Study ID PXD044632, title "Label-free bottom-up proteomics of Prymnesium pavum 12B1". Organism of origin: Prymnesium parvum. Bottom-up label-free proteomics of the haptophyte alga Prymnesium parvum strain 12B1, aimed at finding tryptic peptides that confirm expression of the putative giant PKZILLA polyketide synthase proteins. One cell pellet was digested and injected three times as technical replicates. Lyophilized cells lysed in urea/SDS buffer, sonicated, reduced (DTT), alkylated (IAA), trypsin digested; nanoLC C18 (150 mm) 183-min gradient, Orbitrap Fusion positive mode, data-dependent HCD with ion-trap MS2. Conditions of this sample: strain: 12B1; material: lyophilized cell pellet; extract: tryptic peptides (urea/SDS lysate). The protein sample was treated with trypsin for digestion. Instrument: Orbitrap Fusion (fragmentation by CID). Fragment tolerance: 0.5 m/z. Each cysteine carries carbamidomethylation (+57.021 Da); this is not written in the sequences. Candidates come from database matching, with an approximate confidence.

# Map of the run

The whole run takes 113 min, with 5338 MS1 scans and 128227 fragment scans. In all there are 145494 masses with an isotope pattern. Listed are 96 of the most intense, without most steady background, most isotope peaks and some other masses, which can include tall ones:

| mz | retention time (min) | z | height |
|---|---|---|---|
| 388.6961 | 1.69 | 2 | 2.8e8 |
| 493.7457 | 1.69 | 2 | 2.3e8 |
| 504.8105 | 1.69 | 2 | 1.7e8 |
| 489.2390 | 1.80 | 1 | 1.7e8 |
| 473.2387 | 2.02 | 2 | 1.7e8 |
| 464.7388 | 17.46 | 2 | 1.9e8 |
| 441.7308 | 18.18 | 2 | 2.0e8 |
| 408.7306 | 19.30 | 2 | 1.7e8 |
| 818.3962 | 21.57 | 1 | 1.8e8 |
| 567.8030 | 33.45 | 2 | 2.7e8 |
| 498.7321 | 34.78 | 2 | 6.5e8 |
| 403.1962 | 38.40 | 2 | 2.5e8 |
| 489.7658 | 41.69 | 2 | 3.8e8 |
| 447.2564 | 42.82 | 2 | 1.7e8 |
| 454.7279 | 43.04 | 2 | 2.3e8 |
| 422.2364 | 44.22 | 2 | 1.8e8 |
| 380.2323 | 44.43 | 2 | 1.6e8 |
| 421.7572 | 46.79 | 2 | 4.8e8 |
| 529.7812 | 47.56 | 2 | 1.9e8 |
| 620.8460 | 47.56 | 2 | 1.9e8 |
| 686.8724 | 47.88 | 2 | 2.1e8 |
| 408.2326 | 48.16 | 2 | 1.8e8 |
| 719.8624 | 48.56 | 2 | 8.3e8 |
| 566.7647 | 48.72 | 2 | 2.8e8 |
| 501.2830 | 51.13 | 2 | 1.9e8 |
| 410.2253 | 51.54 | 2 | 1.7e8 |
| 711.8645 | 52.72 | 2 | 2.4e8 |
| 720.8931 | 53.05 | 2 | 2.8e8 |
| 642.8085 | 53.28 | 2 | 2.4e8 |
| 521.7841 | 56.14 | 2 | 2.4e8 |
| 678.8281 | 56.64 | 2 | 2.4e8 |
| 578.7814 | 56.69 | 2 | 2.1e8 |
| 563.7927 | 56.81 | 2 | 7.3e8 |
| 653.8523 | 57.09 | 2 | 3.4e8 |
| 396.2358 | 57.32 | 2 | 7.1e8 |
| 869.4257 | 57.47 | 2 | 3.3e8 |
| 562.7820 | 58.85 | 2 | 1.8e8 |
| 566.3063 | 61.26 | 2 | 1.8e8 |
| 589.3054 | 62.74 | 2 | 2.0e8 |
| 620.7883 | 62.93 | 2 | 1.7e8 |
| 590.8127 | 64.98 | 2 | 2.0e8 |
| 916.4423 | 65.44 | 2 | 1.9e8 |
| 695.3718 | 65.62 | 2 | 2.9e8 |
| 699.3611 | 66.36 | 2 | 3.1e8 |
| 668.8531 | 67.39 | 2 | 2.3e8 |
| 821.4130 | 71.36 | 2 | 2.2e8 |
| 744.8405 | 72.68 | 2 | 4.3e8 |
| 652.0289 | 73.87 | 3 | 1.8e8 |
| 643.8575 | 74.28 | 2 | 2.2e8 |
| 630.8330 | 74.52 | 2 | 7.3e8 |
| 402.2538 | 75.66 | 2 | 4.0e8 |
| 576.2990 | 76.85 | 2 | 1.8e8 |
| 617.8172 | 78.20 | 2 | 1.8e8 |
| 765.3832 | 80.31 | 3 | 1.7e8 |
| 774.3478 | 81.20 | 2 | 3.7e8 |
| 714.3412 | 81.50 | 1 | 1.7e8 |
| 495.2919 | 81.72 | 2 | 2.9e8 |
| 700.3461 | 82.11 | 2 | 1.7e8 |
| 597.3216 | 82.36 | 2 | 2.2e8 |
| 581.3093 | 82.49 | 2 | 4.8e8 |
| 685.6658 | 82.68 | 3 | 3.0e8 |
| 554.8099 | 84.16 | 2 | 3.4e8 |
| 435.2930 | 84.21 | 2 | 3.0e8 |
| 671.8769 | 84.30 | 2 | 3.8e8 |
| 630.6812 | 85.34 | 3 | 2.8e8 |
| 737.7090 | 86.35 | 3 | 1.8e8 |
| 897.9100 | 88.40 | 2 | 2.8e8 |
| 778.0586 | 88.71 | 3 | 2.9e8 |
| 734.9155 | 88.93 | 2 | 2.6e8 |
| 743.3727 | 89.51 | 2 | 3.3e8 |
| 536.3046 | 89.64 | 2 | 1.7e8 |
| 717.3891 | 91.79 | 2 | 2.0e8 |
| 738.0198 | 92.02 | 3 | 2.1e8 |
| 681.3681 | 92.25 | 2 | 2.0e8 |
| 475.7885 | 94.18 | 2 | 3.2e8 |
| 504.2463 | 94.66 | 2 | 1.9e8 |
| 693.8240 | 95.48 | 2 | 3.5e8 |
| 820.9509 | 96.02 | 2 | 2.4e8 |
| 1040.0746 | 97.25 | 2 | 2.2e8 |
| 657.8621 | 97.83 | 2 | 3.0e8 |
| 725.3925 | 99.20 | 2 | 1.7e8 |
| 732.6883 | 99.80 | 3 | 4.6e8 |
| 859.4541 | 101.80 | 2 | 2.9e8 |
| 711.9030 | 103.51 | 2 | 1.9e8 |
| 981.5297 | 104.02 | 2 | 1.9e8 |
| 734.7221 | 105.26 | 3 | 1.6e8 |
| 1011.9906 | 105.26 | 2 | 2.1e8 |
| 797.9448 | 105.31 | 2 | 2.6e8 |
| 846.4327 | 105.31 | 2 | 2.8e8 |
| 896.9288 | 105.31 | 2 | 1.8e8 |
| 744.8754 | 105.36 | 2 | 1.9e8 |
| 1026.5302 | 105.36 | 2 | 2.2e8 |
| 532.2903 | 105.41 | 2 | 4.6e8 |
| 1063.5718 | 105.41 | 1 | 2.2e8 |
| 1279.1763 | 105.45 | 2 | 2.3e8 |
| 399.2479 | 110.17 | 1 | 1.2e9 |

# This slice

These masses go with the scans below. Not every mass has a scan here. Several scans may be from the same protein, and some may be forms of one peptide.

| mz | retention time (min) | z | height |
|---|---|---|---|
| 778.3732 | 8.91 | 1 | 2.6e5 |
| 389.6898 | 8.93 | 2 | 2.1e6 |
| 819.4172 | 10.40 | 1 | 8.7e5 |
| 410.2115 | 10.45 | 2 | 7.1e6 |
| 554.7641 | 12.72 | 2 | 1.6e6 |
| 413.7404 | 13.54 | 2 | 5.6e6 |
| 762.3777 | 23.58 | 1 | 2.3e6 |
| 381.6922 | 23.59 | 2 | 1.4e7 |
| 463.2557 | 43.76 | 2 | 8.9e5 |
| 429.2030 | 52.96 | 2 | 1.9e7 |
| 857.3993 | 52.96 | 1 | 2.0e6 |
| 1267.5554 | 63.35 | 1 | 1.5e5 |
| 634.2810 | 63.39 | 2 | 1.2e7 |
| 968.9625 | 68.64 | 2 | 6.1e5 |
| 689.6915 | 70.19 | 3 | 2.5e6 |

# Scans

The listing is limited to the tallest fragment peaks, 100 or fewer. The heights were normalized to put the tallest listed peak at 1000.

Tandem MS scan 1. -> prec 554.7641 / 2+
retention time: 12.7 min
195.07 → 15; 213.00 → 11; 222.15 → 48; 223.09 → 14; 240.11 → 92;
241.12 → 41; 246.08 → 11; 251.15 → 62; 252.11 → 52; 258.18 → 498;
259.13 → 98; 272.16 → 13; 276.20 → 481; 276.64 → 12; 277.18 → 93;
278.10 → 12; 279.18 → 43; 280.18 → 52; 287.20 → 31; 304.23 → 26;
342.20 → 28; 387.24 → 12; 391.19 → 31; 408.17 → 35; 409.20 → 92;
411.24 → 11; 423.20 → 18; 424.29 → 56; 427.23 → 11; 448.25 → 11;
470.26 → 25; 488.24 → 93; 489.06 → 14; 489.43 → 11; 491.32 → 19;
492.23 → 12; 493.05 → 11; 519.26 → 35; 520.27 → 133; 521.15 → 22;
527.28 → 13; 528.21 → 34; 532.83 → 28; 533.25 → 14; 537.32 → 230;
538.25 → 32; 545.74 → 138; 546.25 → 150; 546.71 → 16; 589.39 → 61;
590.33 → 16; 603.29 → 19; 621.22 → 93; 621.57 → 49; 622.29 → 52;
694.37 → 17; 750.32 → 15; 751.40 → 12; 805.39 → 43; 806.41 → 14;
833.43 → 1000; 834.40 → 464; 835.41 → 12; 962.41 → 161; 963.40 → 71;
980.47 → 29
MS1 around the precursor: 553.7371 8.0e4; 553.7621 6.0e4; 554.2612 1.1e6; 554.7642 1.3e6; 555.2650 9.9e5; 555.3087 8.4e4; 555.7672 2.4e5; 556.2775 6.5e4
Leading candidate: FRSETPDEK
Match confidence: almost certain, 99%
Ion assignments: 833.43 [b7]; 258.18 [y2-H2O]; 276.20 [y2 or a2]; 834.40 [b7 isotope]; 962.41 [b8]; 545.74 [parent-H2O++]; 520.27 [b4]; 621.22 [b5]; 488.24 [y4]; 963.40 [b8 isotope]; 589.39 [y5]; 287.20 [b2-NH3]; 304.23 [b2]; 470.26 [y4-H2O]; 521.15 [b4 isotope]; 590.33 [y5 isotope]; 489.06 [y4 isotope]

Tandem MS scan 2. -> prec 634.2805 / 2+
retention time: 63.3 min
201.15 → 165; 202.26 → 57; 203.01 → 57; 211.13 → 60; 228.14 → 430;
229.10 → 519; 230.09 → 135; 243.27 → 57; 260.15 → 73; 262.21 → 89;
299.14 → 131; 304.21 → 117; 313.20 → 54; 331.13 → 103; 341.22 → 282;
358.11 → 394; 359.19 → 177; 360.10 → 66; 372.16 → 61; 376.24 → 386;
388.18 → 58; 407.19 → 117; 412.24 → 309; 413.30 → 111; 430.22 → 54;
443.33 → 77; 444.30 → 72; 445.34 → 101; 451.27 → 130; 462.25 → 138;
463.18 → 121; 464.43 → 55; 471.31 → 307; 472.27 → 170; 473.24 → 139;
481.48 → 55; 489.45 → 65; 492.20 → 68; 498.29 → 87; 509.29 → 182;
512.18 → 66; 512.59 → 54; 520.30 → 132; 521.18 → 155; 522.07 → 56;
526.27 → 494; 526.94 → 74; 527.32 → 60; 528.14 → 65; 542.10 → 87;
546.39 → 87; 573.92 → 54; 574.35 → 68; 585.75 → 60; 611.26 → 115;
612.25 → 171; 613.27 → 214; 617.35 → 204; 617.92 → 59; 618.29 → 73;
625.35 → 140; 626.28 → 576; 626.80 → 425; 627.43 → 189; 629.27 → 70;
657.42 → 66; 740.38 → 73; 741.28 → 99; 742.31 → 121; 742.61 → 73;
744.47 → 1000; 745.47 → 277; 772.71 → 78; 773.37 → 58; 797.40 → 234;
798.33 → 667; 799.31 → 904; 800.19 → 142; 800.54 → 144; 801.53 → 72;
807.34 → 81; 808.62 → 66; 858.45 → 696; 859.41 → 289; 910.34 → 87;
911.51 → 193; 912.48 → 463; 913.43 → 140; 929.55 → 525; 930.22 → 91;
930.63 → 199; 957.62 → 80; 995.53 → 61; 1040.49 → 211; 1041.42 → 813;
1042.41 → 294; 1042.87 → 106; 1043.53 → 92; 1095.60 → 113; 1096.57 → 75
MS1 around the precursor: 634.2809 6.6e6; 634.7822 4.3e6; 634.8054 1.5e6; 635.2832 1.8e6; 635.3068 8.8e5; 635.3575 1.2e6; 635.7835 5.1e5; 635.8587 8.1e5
Leading candidate: VEELGECFER
Match confidence: highly likely, 90%
Ion assignments: 799.31 [b7-H2O]; 229.10 [b2]; 358.11 [b3]; 471.31 [b4]; 797.40 [y6]; 201.15 [a2]; 800.19 [b7-H2O isotope]; 625.35 [parent-H2O++]; 520.30 [y8++]; 451.27 [y3]; 304.21 [y2]; 611.26 [y4]; 910.34 [y7]; 443.33 [a4]; 740.38 [y5]; 657.42 [b6]; 211.13 [b2-H2O]

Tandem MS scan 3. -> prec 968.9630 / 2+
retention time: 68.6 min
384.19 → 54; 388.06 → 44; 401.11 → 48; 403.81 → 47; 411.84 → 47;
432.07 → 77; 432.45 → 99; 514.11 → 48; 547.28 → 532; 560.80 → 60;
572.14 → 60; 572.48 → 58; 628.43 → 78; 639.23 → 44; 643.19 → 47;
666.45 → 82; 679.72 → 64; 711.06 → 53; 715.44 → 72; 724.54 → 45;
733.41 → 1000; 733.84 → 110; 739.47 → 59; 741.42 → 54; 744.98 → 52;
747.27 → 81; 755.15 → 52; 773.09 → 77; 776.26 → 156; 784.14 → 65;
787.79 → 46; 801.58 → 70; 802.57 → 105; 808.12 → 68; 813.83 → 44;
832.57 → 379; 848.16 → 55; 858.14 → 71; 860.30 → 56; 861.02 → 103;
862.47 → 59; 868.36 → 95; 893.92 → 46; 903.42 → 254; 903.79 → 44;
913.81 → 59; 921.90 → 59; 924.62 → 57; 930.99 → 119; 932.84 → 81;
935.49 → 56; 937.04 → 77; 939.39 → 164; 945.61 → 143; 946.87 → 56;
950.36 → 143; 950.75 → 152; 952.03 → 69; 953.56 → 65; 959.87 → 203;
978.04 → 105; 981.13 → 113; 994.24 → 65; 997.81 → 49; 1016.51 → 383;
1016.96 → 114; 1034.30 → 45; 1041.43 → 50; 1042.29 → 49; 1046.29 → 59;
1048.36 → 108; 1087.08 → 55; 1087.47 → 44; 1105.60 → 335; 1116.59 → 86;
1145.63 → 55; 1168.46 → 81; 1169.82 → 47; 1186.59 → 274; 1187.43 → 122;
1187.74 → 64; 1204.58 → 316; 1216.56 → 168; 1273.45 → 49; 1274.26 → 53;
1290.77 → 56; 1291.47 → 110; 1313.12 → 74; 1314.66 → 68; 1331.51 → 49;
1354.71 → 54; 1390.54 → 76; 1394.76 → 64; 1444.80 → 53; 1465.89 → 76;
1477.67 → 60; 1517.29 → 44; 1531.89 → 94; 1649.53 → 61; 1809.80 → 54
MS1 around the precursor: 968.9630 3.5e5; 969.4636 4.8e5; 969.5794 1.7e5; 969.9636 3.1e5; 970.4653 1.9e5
Leading candidate: CGSTSGGNSIAIVSVN(+0.98)GVEK
Match confidence: highly likely, 95%
Ion assignments: 733.41 [y7]; 547.28 [y5]; 1016.51 [y10]; 832.57 [y8]; 1105.60 [b12]; 1204.58 [b13]; 1186.59 [b13-H2O]; 903.42 [b10-H2O]; 959.87 [parent-H2O++]; 1216.56 [y12]; 945.61 [y9]; 1187.43 [b13-H2O isotope]; 1291.47 [b14]; 432.45 [y4]; 1531.89 [y16]; 628.43 [y6-H2O]; 715.44 [y7-H2O]; 1444.80 [y15]; 1087.47 [b12-H2O]; 388.06 [b4-H2O]

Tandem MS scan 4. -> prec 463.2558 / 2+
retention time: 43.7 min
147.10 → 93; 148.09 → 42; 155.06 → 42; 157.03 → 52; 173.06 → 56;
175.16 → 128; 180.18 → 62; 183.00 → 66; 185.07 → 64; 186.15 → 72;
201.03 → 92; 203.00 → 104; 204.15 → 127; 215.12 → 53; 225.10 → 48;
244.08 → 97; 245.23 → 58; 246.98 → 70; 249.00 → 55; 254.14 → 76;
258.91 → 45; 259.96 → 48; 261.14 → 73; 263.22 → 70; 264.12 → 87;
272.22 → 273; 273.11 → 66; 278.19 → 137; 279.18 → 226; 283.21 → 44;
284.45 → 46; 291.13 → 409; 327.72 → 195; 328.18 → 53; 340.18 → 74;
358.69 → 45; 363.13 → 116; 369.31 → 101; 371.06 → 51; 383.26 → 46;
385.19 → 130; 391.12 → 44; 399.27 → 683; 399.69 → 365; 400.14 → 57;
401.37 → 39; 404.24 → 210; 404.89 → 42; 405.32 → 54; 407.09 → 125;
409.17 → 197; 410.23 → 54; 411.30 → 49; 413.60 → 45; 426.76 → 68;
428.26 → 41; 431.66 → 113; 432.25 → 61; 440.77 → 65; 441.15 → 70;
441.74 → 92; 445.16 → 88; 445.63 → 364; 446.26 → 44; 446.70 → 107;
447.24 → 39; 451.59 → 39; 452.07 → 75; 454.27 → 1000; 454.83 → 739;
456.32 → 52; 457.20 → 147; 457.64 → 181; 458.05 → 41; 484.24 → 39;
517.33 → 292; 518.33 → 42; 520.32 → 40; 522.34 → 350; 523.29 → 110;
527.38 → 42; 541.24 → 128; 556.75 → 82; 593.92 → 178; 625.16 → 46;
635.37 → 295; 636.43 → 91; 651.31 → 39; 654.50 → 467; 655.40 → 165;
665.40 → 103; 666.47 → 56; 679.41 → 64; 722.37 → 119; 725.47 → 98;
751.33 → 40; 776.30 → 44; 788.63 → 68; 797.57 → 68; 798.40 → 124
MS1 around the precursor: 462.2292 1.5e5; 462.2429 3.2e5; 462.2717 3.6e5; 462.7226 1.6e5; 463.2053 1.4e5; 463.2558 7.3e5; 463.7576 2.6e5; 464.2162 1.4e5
Leading candidate: (+27.99)-ATAHILSGK
Match confidence: highly likely, 85%
Ion assignments: 454.27 [parent-H2O++]; 654.50 [y6]; 291.13 [y3]; 522.34 [b5]; 635.37 [b6]; 517.33 [y5]; 272.22 [b3]; 404.24 [y4]; 409.17 [b4]; 327.72 [y6++]; 655.40 [y6 isotope]; 204.15 [y2]; 722.37 [b7]; 523.29 [b5 isotope]; 725.47 [y7]; 244.08 [a3]; 147.10 [y1]; 201.03 [b2]; 254.14 [b3-H2O]; 186.15 [y2-H2O]; 183.00 [b2-H2O]; 173.06 [a2]; 410.23 [b4 isotope]; 518.33 [y5 isotope]

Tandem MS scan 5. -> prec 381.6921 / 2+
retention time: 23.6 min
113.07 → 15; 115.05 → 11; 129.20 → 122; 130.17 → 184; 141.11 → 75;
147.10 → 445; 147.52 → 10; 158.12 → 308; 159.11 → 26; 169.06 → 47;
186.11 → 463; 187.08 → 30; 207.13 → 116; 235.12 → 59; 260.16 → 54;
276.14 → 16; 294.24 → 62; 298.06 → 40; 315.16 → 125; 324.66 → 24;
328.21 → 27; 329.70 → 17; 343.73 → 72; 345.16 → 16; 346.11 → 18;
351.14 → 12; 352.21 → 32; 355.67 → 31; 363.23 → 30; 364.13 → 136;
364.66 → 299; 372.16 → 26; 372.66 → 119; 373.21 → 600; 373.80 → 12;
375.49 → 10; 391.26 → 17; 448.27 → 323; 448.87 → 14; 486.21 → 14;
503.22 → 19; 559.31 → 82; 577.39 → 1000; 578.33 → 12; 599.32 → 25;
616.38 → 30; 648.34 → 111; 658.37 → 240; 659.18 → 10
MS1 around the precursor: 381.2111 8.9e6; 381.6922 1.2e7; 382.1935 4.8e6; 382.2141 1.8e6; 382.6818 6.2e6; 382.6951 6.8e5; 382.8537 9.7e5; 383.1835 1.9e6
Leading candidate: NAEGMLK
Match confidence: almost certain, 99%
Ion assignments: 577.39 [y5]; 186.11 [b2]; 147.10 [y1]; 448.27 [y4]; 158.12 [a2]; 130.17 [y1-NH3]; 315.16 [b3]; 129.20 [y1-H2O]; 372.66 [parent-H2O++]; 648.34 [y6]; 559.31 [y5-H2O]; 260.16 [y2]; 169.06 [b2-NH3]; 298.06 [b3-NH3]; 616.38 [b6]; 372.16 [b4]; 599.32 [b6-NH3]; 324.66 [y6++]; 503.22 [b5]; 391.26 [y3]; 578.33 [y5 isotope]

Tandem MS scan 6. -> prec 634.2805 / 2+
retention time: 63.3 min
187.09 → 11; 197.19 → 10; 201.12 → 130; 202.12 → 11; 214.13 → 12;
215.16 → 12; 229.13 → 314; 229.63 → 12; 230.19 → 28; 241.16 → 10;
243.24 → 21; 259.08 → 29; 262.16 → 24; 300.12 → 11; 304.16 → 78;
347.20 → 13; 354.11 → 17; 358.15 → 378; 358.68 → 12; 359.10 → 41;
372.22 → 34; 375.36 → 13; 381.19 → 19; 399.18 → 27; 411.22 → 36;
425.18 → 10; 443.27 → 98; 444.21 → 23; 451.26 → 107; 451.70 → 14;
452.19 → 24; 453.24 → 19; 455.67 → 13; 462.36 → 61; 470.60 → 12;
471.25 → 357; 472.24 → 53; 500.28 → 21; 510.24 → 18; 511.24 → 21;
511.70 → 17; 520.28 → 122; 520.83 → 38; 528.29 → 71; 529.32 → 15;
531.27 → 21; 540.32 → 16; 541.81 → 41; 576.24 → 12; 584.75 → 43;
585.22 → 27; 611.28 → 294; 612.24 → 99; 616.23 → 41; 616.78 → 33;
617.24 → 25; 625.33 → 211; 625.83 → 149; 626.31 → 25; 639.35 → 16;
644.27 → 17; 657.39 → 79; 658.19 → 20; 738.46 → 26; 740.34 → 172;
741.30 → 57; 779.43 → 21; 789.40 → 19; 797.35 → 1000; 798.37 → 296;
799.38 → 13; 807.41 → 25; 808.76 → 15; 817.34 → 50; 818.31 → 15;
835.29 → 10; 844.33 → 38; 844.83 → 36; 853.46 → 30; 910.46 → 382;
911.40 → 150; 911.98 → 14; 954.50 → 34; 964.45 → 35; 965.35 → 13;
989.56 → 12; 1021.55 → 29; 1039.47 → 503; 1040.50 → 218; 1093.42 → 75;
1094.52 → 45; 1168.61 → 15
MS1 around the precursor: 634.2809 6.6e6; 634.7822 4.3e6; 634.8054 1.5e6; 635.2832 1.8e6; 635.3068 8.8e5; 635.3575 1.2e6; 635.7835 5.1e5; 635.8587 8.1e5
Same precursor as scan 2 and at about the same time. The peaks in common include scan 2's b6, y2, y3, y4, y5, y6, y7 and y8++.
Leading candidate: VEELGECFER
Match confidence: almost certain, 99%
Ion assignments: 797.35 [y6]; 1039.47 [y8]; 910.46 [y7]; 358.15 [b3]; 471.25 [b4]; 229.13 [b2]; 798.37 [y6 isotope]; 611.28 [y4]; 1040.50 [y8 isotope]; 625.33 [parent-H2O++]; 740.34 [y5]; 911.40 [y7 isotope]; 201.12 [a2]; 520.28 [y8++]; 451.26 [y3]; 612.24 [y4 isotope]; 443.27 [a4]; 657.39 [b6]; 304.16 [y2]; 1093.42 [b9]; 528.29 [b5]; 741.30 [y5 isotope]; 472.24 [b4 isotope]; 817.34 [b7]; 1094.52 [b9 isotope]; 584.75 [y9++]; 964.45 [b8]; 1021.55 [y8-H2O]; 399.18 [y6++]; 779.43 [y6-H2O]; 500.28 [a5]; 818.31 [b7 isotope]; 529.32 [b5 isotope]; 965.35 [b8 isotope]

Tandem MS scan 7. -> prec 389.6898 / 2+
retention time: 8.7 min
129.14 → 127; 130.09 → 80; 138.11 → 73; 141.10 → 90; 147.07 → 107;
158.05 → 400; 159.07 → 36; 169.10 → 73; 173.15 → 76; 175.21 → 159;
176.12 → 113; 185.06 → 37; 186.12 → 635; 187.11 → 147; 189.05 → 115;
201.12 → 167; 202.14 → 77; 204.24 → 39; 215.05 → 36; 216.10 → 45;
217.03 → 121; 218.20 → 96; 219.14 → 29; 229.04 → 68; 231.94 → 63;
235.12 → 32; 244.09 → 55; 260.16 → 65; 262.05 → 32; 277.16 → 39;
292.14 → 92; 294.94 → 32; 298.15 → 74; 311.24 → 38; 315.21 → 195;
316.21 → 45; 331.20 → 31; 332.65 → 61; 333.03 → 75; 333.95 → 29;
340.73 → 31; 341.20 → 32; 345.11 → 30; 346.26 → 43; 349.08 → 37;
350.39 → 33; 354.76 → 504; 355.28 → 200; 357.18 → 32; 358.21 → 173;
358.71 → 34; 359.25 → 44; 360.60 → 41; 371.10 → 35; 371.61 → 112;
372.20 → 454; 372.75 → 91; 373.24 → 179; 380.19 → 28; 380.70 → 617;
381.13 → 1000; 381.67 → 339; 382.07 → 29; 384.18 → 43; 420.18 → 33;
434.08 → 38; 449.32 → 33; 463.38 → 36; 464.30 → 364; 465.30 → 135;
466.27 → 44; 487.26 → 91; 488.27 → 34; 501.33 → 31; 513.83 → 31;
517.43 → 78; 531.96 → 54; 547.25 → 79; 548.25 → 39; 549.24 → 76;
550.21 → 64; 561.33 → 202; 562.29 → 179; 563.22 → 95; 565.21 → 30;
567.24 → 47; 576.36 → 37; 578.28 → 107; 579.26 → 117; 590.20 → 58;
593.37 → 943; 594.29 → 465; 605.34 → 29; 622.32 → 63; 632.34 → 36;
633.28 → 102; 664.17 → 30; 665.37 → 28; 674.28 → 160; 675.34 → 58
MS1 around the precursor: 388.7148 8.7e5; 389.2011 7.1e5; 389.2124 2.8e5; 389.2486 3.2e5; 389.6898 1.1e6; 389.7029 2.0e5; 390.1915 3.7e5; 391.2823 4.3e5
Relative to scan 5, this peptide measures about 16.00 Da heavier. Shared peaks include that scan's b2, b3, b4, y1 and y2. Shifted by that mass: scan 5's b6 to 632.34, y4 to 464.30, y5 to 593.37.
Leading candidate: NAEGM(+15.99)LK
Match confidence: almost certain, 99%
Ion assignments: 381.13 [parent-H2O++]; 593.37 [y5]; 186.12 [b2]; 594.29 [y5 isotope]; 372.20 [b4]; 158.05 [a2]; 464.30 [y4]; 315.21 [b3]; 465.30 [y4 isotope]; 129.14 [y1-H2O]; 147.07 [y1]; 298.15 [b3-NH3]; 169.10 [b2-NH3]; 260.16 [y2]; 632.34 [b6]

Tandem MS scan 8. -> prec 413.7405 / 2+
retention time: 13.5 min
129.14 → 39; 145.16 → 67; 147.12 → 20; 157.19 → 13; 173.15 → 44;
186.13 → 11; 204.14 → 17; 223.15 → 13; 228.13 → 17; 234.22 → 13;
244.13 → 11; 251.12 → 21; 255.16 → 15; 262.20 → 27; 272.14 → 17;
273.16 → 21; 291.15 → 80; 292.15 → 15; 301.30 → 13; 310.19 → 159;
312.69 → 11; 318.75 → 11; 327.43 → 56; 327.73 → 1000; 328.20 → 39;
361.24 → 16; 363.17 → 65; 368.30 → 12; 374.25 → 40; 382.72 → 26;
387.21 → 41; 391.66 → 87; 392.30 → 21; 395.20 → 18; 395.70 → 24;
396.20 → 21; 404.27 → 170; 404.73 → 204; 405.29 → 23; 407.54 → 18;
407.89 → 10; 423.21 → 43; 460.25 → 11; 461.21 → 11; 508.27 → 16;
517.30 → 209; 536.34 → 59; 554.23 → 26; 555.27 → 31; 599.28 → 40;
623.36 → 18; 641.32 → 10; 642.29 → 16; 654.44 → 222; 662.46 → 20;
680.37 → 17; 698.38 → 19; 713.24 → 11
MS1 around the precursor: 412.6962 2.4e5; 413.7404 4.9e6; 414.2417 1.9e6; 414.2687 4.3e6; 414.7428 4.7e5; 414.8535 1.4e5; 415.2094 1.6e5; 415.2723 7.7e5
Relative to scan 4, the neutral mass is about 99.03 Da lighter. Recurring here: that scan's y3, y4, y5, y6 and y6++. Moved by the same mass: that scan's b3 to 173.15 (b2 here), b4 to 310.19 (b3 here), b5 to 423.21 (b4 here), b6 to 536.34 (b5 here).
Leading candidate: TAHILSGK
Match confidence: almost certain, 99%
Ion assignments: 327.73 [y6++]; 654.44 [y6]; 517.30 [y5]; 404.73 [parent-H2O++]; 404.27 [y4]; 310.19 [b3]; 291.15 [y3]; 145.16 [a2]; 536.34 [b5]; 173.15 [b2]; 423.21 [b4]; 387.21 [y4-NH3]; 129.14 [y1-H2O]; 273.16 [y3-H2O]

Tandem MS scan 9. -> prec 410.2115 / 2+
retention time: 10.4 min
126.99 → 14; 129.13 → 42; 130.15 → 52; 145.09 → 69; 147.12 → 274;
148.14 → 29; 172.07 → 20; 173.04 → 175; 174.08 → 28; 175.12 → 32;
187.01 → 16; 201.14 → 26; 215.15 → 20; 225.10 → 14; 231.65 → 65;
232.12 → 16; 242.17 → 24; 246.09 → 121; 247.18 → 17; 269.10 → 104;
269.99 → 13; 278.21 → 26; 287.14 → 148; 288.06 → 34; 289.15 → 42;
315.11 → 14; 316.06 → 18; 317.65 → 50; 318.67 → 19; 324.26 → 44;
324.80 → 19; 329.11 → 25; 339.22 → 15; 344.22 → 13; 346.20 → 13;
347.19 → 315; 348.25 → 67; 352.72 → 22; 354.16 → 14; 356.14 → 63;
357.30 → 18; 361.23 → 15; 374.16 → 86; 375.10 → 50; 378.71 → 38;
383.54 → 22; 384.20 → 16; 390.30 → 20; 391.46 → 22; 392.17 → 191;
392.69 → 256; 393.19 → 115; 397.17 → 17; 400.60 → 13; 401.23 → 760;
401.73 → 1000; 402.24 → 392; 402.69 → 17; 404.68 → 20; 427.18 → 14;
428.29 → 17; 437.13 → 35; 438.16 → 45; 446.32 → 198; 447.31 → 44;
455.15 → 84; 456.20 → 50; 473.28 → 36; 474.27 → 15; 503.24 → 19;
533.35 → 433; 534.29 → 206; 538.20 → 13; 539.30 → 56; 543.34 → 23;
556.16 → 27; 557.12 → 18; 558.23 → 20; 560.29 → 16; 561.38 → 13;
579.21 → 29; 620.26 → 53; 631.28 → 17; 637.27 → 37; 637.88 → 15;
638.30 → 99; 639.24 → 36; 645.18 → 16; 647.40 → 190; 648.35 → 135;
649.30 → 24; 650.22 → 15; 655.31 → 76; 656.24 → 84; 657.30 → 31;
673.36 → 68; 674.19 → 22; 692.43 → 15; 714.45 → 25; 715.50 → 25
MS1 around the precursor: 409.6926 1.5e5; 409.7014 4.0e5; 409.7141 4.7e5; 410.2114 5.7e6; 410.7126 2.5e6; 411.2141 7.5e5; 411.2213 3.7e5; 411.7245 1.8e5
Leading candidate: DGNSVTVK
Match confidence: almost certain, 99%
Ion assignments: 401.23 [parent-H2O++]; 533.35 [y5]; 347.19 [y3]; 147.12 [y1]; 534.29 [y5 isotope]; 446.32 [y4]; 647.40 [y6]; 173.04 [b2]; 287.14 [b3]; 246.09 [y2]; 269.10 [b3-H2O]; 374.16 [b4]; 455.15 [b5-H2O]; 656.24 [b7-NH3]; 655.31 [b7-H2O]; 145.09 [a2]; 673.36 [b7]; 356.14 [b4-H2O]; 130.15 [y1-NH3]; 447.31 [y4 isotope]; 129.13 [y1-H2O]; 473.28 [b5]; 657.30 [b7-NH3 isotope]; 556.16 [b6-H2O]; 674.19 [b7 isotope]; 357.30 [b4-H2O isotope]; 474.27 [b5 isotope]

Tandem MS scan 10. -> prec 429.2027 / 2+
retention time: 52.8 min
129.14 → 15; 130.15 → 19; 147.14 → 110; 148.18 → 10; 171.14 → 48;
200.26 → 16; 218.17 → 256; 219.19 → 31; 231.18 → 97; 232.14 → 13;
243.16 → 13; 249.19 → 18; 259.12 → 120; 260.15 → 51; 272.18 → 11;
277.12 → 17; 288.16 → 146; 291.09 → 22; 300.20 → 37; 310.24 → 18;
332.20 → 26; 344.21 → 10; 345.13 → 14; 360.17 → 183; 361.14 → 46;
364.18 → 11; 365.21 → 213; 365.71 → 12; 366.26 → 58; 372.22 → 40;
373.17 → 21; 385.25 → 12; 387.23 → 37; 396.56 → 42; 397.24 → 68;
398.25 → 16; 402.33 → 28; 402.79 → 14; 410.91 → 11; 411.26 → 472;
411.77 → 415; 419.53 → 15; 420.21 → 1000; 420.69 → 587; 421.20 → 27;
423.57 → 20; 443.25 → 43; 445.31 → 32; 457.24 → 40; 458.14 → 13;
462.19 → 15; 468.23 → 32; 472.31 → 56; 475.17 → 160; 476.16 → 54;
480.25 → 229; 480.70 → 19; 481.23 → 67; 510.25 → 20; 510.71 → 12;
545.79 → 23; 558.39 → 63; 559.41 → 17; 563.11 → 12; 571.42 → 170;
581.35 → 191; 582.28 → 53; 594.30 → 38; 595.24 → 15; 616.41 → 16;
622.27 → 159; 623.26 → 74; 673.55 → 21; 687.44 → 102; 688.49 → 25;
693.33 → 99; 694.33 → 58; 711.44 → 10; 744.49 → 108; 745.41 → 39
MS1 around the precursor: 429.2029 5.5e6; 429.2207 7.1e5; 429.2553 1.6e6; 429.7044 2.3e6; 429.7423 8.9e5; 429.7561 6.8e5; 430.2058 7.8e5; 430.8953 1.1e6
Leading candidate: EFTDFAK
Match confidence: almost certain, 99%
Ion assignments: 420.21 [parent-H2O++]; 218.17 [y2]; 480.25 [y4]; 365.21 [y3]; 581.35 [y5]; 360.17 [b3-H2O]; 475.17 [b4-H2O]; 622.27 [b5-H2O]; 259.12 [b2-H2O]; 147.14 [y1]; 693.33 [b6-H2O]; 623.26 [b5-H2O isotope]; 694.33 [b6-H2O isotope]; 476.16 [b4-H2O isotope]; 582.28 [y5 isotope]; 361.14 [b3-H2O isotope]

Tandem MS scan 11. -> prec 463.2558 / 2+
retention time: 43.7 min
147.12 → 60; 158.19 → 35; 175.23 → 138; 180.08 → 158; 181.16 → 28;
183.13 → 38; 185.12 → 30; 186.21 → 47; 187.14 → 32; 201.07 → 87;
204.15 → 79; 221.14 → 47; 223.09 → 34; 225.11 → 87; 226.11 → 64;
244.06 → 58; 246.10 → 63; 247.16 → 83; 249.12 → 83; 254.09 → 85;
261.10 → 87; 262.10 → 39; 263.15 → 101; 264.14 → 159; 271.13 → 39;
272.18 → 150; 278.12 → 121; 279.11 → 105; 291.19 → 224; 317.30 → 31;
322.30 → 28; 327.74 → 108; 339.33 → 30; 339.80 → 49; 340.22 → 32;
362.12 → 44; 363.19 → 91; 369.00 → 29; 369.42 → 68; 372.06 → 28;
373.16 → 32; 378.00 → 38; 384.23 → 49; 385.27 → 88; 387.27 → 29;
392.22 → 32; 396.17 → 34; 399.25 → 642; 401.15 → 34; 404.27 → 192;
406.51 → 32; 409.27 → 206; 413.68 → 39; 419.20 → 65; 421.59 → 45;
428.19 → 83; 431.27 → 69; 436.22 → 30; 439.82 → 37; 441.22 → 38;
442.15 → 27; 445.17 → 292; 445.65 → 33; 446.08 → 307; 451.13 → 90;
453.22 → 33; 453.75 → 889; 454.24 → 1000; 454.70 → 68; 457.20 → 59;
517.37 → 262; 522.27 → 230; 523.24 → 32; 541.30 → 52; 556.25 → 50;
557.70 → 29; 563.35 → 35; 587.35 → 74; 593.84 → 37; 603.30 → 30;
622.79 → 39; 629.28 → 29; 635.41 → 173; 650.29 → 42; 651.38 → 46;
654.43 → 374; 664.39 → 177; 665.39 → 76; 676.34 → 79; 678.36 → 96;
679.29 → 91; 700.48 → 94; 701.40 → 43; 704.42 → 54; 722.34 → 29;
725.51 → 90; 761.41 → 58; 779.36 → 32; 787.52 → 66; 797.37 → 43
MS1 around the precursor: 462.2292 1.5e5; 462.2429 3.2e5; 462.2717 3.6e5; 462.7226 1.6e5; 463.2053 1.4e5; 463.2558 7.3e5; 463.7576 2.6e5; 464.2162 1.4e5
The same precursor as scan 4 and at about the same time. The peaks in common include scan 4's y1, y2, y3, y4, y5, y6, y6++ and y7.
Leading candidate: (+27.99)-ATAHILSGK
Match confidence: highly likely, 85%
Ion assignments: 454.24 [parent-H2O++]; 654.43 [y6]; 517.37 [y5]; 522.27 [b5]; 291.19 [y3]; 409.27 [b4]; 404.27 [y4]; 635.41 [b6]; 272.18 [b3]; 327.74 [y6++]; 725.51 [y7]; 201.07 [b2]; 254.09 [b3-H2O]; 204.15 [y2]; 147.12 [y1]; 761.41 [b8-H2O]; 704.42 [b7-H2O]; 183.13 [b2-H2O]; 523.24 [b5 isotope]; 779.36 [b8]; 722.34 [b7]; 387.27 [y4-NH3]

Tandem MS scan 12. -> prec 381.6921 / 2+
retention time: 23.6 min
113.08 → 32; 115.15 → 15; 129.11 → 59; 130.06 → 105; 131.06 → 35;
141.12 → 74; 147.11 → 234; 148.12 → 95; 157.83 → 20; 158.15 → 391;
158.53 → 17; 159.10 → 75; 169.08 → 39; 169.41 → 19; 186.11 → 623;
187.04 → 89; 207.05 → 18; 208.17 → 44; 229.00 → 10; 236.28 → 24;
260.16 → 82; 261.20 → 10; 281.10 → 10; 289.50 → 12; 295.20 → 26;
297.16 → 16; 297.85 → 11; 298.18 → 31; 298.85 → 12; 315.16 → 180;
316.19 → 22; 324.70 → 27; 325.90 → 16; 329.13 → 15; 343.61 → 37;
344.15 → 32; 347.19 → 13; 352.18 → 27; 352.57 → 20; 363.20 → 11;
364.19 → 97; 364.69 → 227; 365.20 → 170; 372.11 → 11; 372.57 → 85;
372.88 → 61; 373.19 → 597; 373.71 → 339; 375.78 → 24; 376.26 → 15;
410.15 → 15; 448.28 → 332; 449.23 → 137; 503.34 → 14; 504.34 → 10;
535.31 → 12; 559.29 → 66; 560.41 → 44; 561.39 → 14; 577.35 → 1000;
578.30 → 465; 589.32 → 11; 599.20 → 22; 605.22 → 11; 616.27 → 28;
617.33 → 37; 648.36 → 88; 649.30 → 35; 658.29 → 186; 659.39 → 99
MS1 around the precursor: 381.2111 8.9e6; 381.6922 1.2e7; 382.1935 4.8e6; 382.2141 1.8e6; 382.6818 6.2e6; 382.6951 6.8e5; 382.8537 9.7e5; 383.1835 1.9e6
Same precursor as scan 5 and at about the same time. The peaks in common include scan 5's b3, b6, y1, y2, y4, y5, y6 and y6++.
Leading candidate: NAEGMLK
Match confidence: almost certain, 99%
Ion assignments: 577.35 [y5]; 186.11 [b2]; 578.30 [y5 isotope]; 158.15 [a2]; 448.28 [y4]; 147.11 [y1]; 315.16 [b3]; 449.23 [y4 isotope]; 130.06 [y1-NH3]; 648.36 [y6]; 372.57 [parent-H2O++]; 260.16 [y2]; 559.29 [y5-H2O]; 129.11 [y1-H2O]; 169.08 [b2-NH3]; 649.30 [y6 isotope]; 344.15 [a4]; 298.18 [b3-NH3]; 616.27 [b6]; 324.70 [y6++]; 599.20 [b6-NH3]

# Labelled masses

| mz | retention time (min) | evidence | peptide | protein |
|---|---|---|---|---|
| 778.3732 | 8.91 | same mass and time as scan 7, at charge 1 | NAEGM(+15.99)LK | Gfo/Idh/MocA-like oxidoreductase N-terminal domain-containing protein (A0AB34IR29) |
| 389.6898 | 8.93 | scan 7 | NAEGM(+15.99)LK | Gfo/Idh/MocA-like oxidoreductase N-terminal domain-containing protein (A0AB34IR29) |
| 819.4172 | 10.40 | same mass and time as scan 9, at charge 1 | DGNSVTVK | Gfo/Idh/MocA-like oxidoreductase N-terminal domain-containing protein (A0AB34IR29) |
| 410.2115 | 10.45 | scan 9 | DGNSVTVK | Gfo/Idh/MocA-like oxidoreductase N-terminal domain-containing protein (A0AB34IR29) |
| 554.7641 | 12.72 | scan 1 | FRSETPDEK | Gfo/Idh/MocA-like oxidoreductase N-terminal domain-containing protein (A0AB34IR29) |
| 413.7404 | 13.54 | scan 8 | TAHILSGK | Gfo/Idh/MocA-like oxidoreductase N-terminal domain-containing protein (A0AB34IR29) |
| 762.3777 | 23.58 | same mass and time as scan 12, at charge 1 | NAEGMLK | Gfo/Idh/MocA-like oxidoreductase N-terminal domain-containing protein (A0AB34IR29) |
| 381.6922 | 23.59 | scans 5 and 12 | NAEGMLK | Gfo/Idh/MocA-like oxidoreductase N-terminal domain-containing protein (A0AB34IR29) |
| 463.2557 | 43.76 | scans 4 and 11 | (+27.99)-ATAHILSGK | Gfo/Idh/MocA-like oxidoreductase N-terminal domain-containing protein (A0AB34IR29) |
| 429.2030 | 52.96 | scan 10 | EFTDFAK | Gfo/Idh/MocA-like oxidoreductase N-terminal domain-containing protein (A0AB34IR29) |
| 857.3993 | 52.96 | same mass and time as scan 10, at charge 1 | EFTDFAK | Gfo/Idh/MocA-like oxidoreductase N-terminal domain-containing protein (A0AB34IR29) |
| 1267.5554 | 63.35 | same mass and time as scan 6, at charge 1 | VEELGECFER | Gfo/Idh/MocA-like oxidoreductase N-terminal domain-containing protein (A0AB34IR29) |
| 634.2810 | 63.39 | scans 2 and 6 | VEELGECFER | Gfo/Idh/MocA-like oxidoreductase N-terminal domain-containing protein (A0AB34IR29) |
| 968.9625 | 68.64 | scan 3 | CGSTSGGNSIAIVSVN(+0.98)GVEK | Gfo/Idh/MocA-like oxidoreductase N-terminal domain-containing protein (A0AB34IR29) |
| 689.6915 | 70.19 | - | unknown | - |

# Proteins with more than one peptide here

- Scans 1, 2, 3, 4, 5, 6, 7, 8, 9, 10, 11 and 12: 8 peptides of Gfo/Idh/MocA-like oxidoreductase N-terminal domain-containing protein (AB1Y20_012097, A0AB34IR29). These scans cover residues 238-254, 297-303, 312-319, 323-351 and 384-392 of its 425 residues.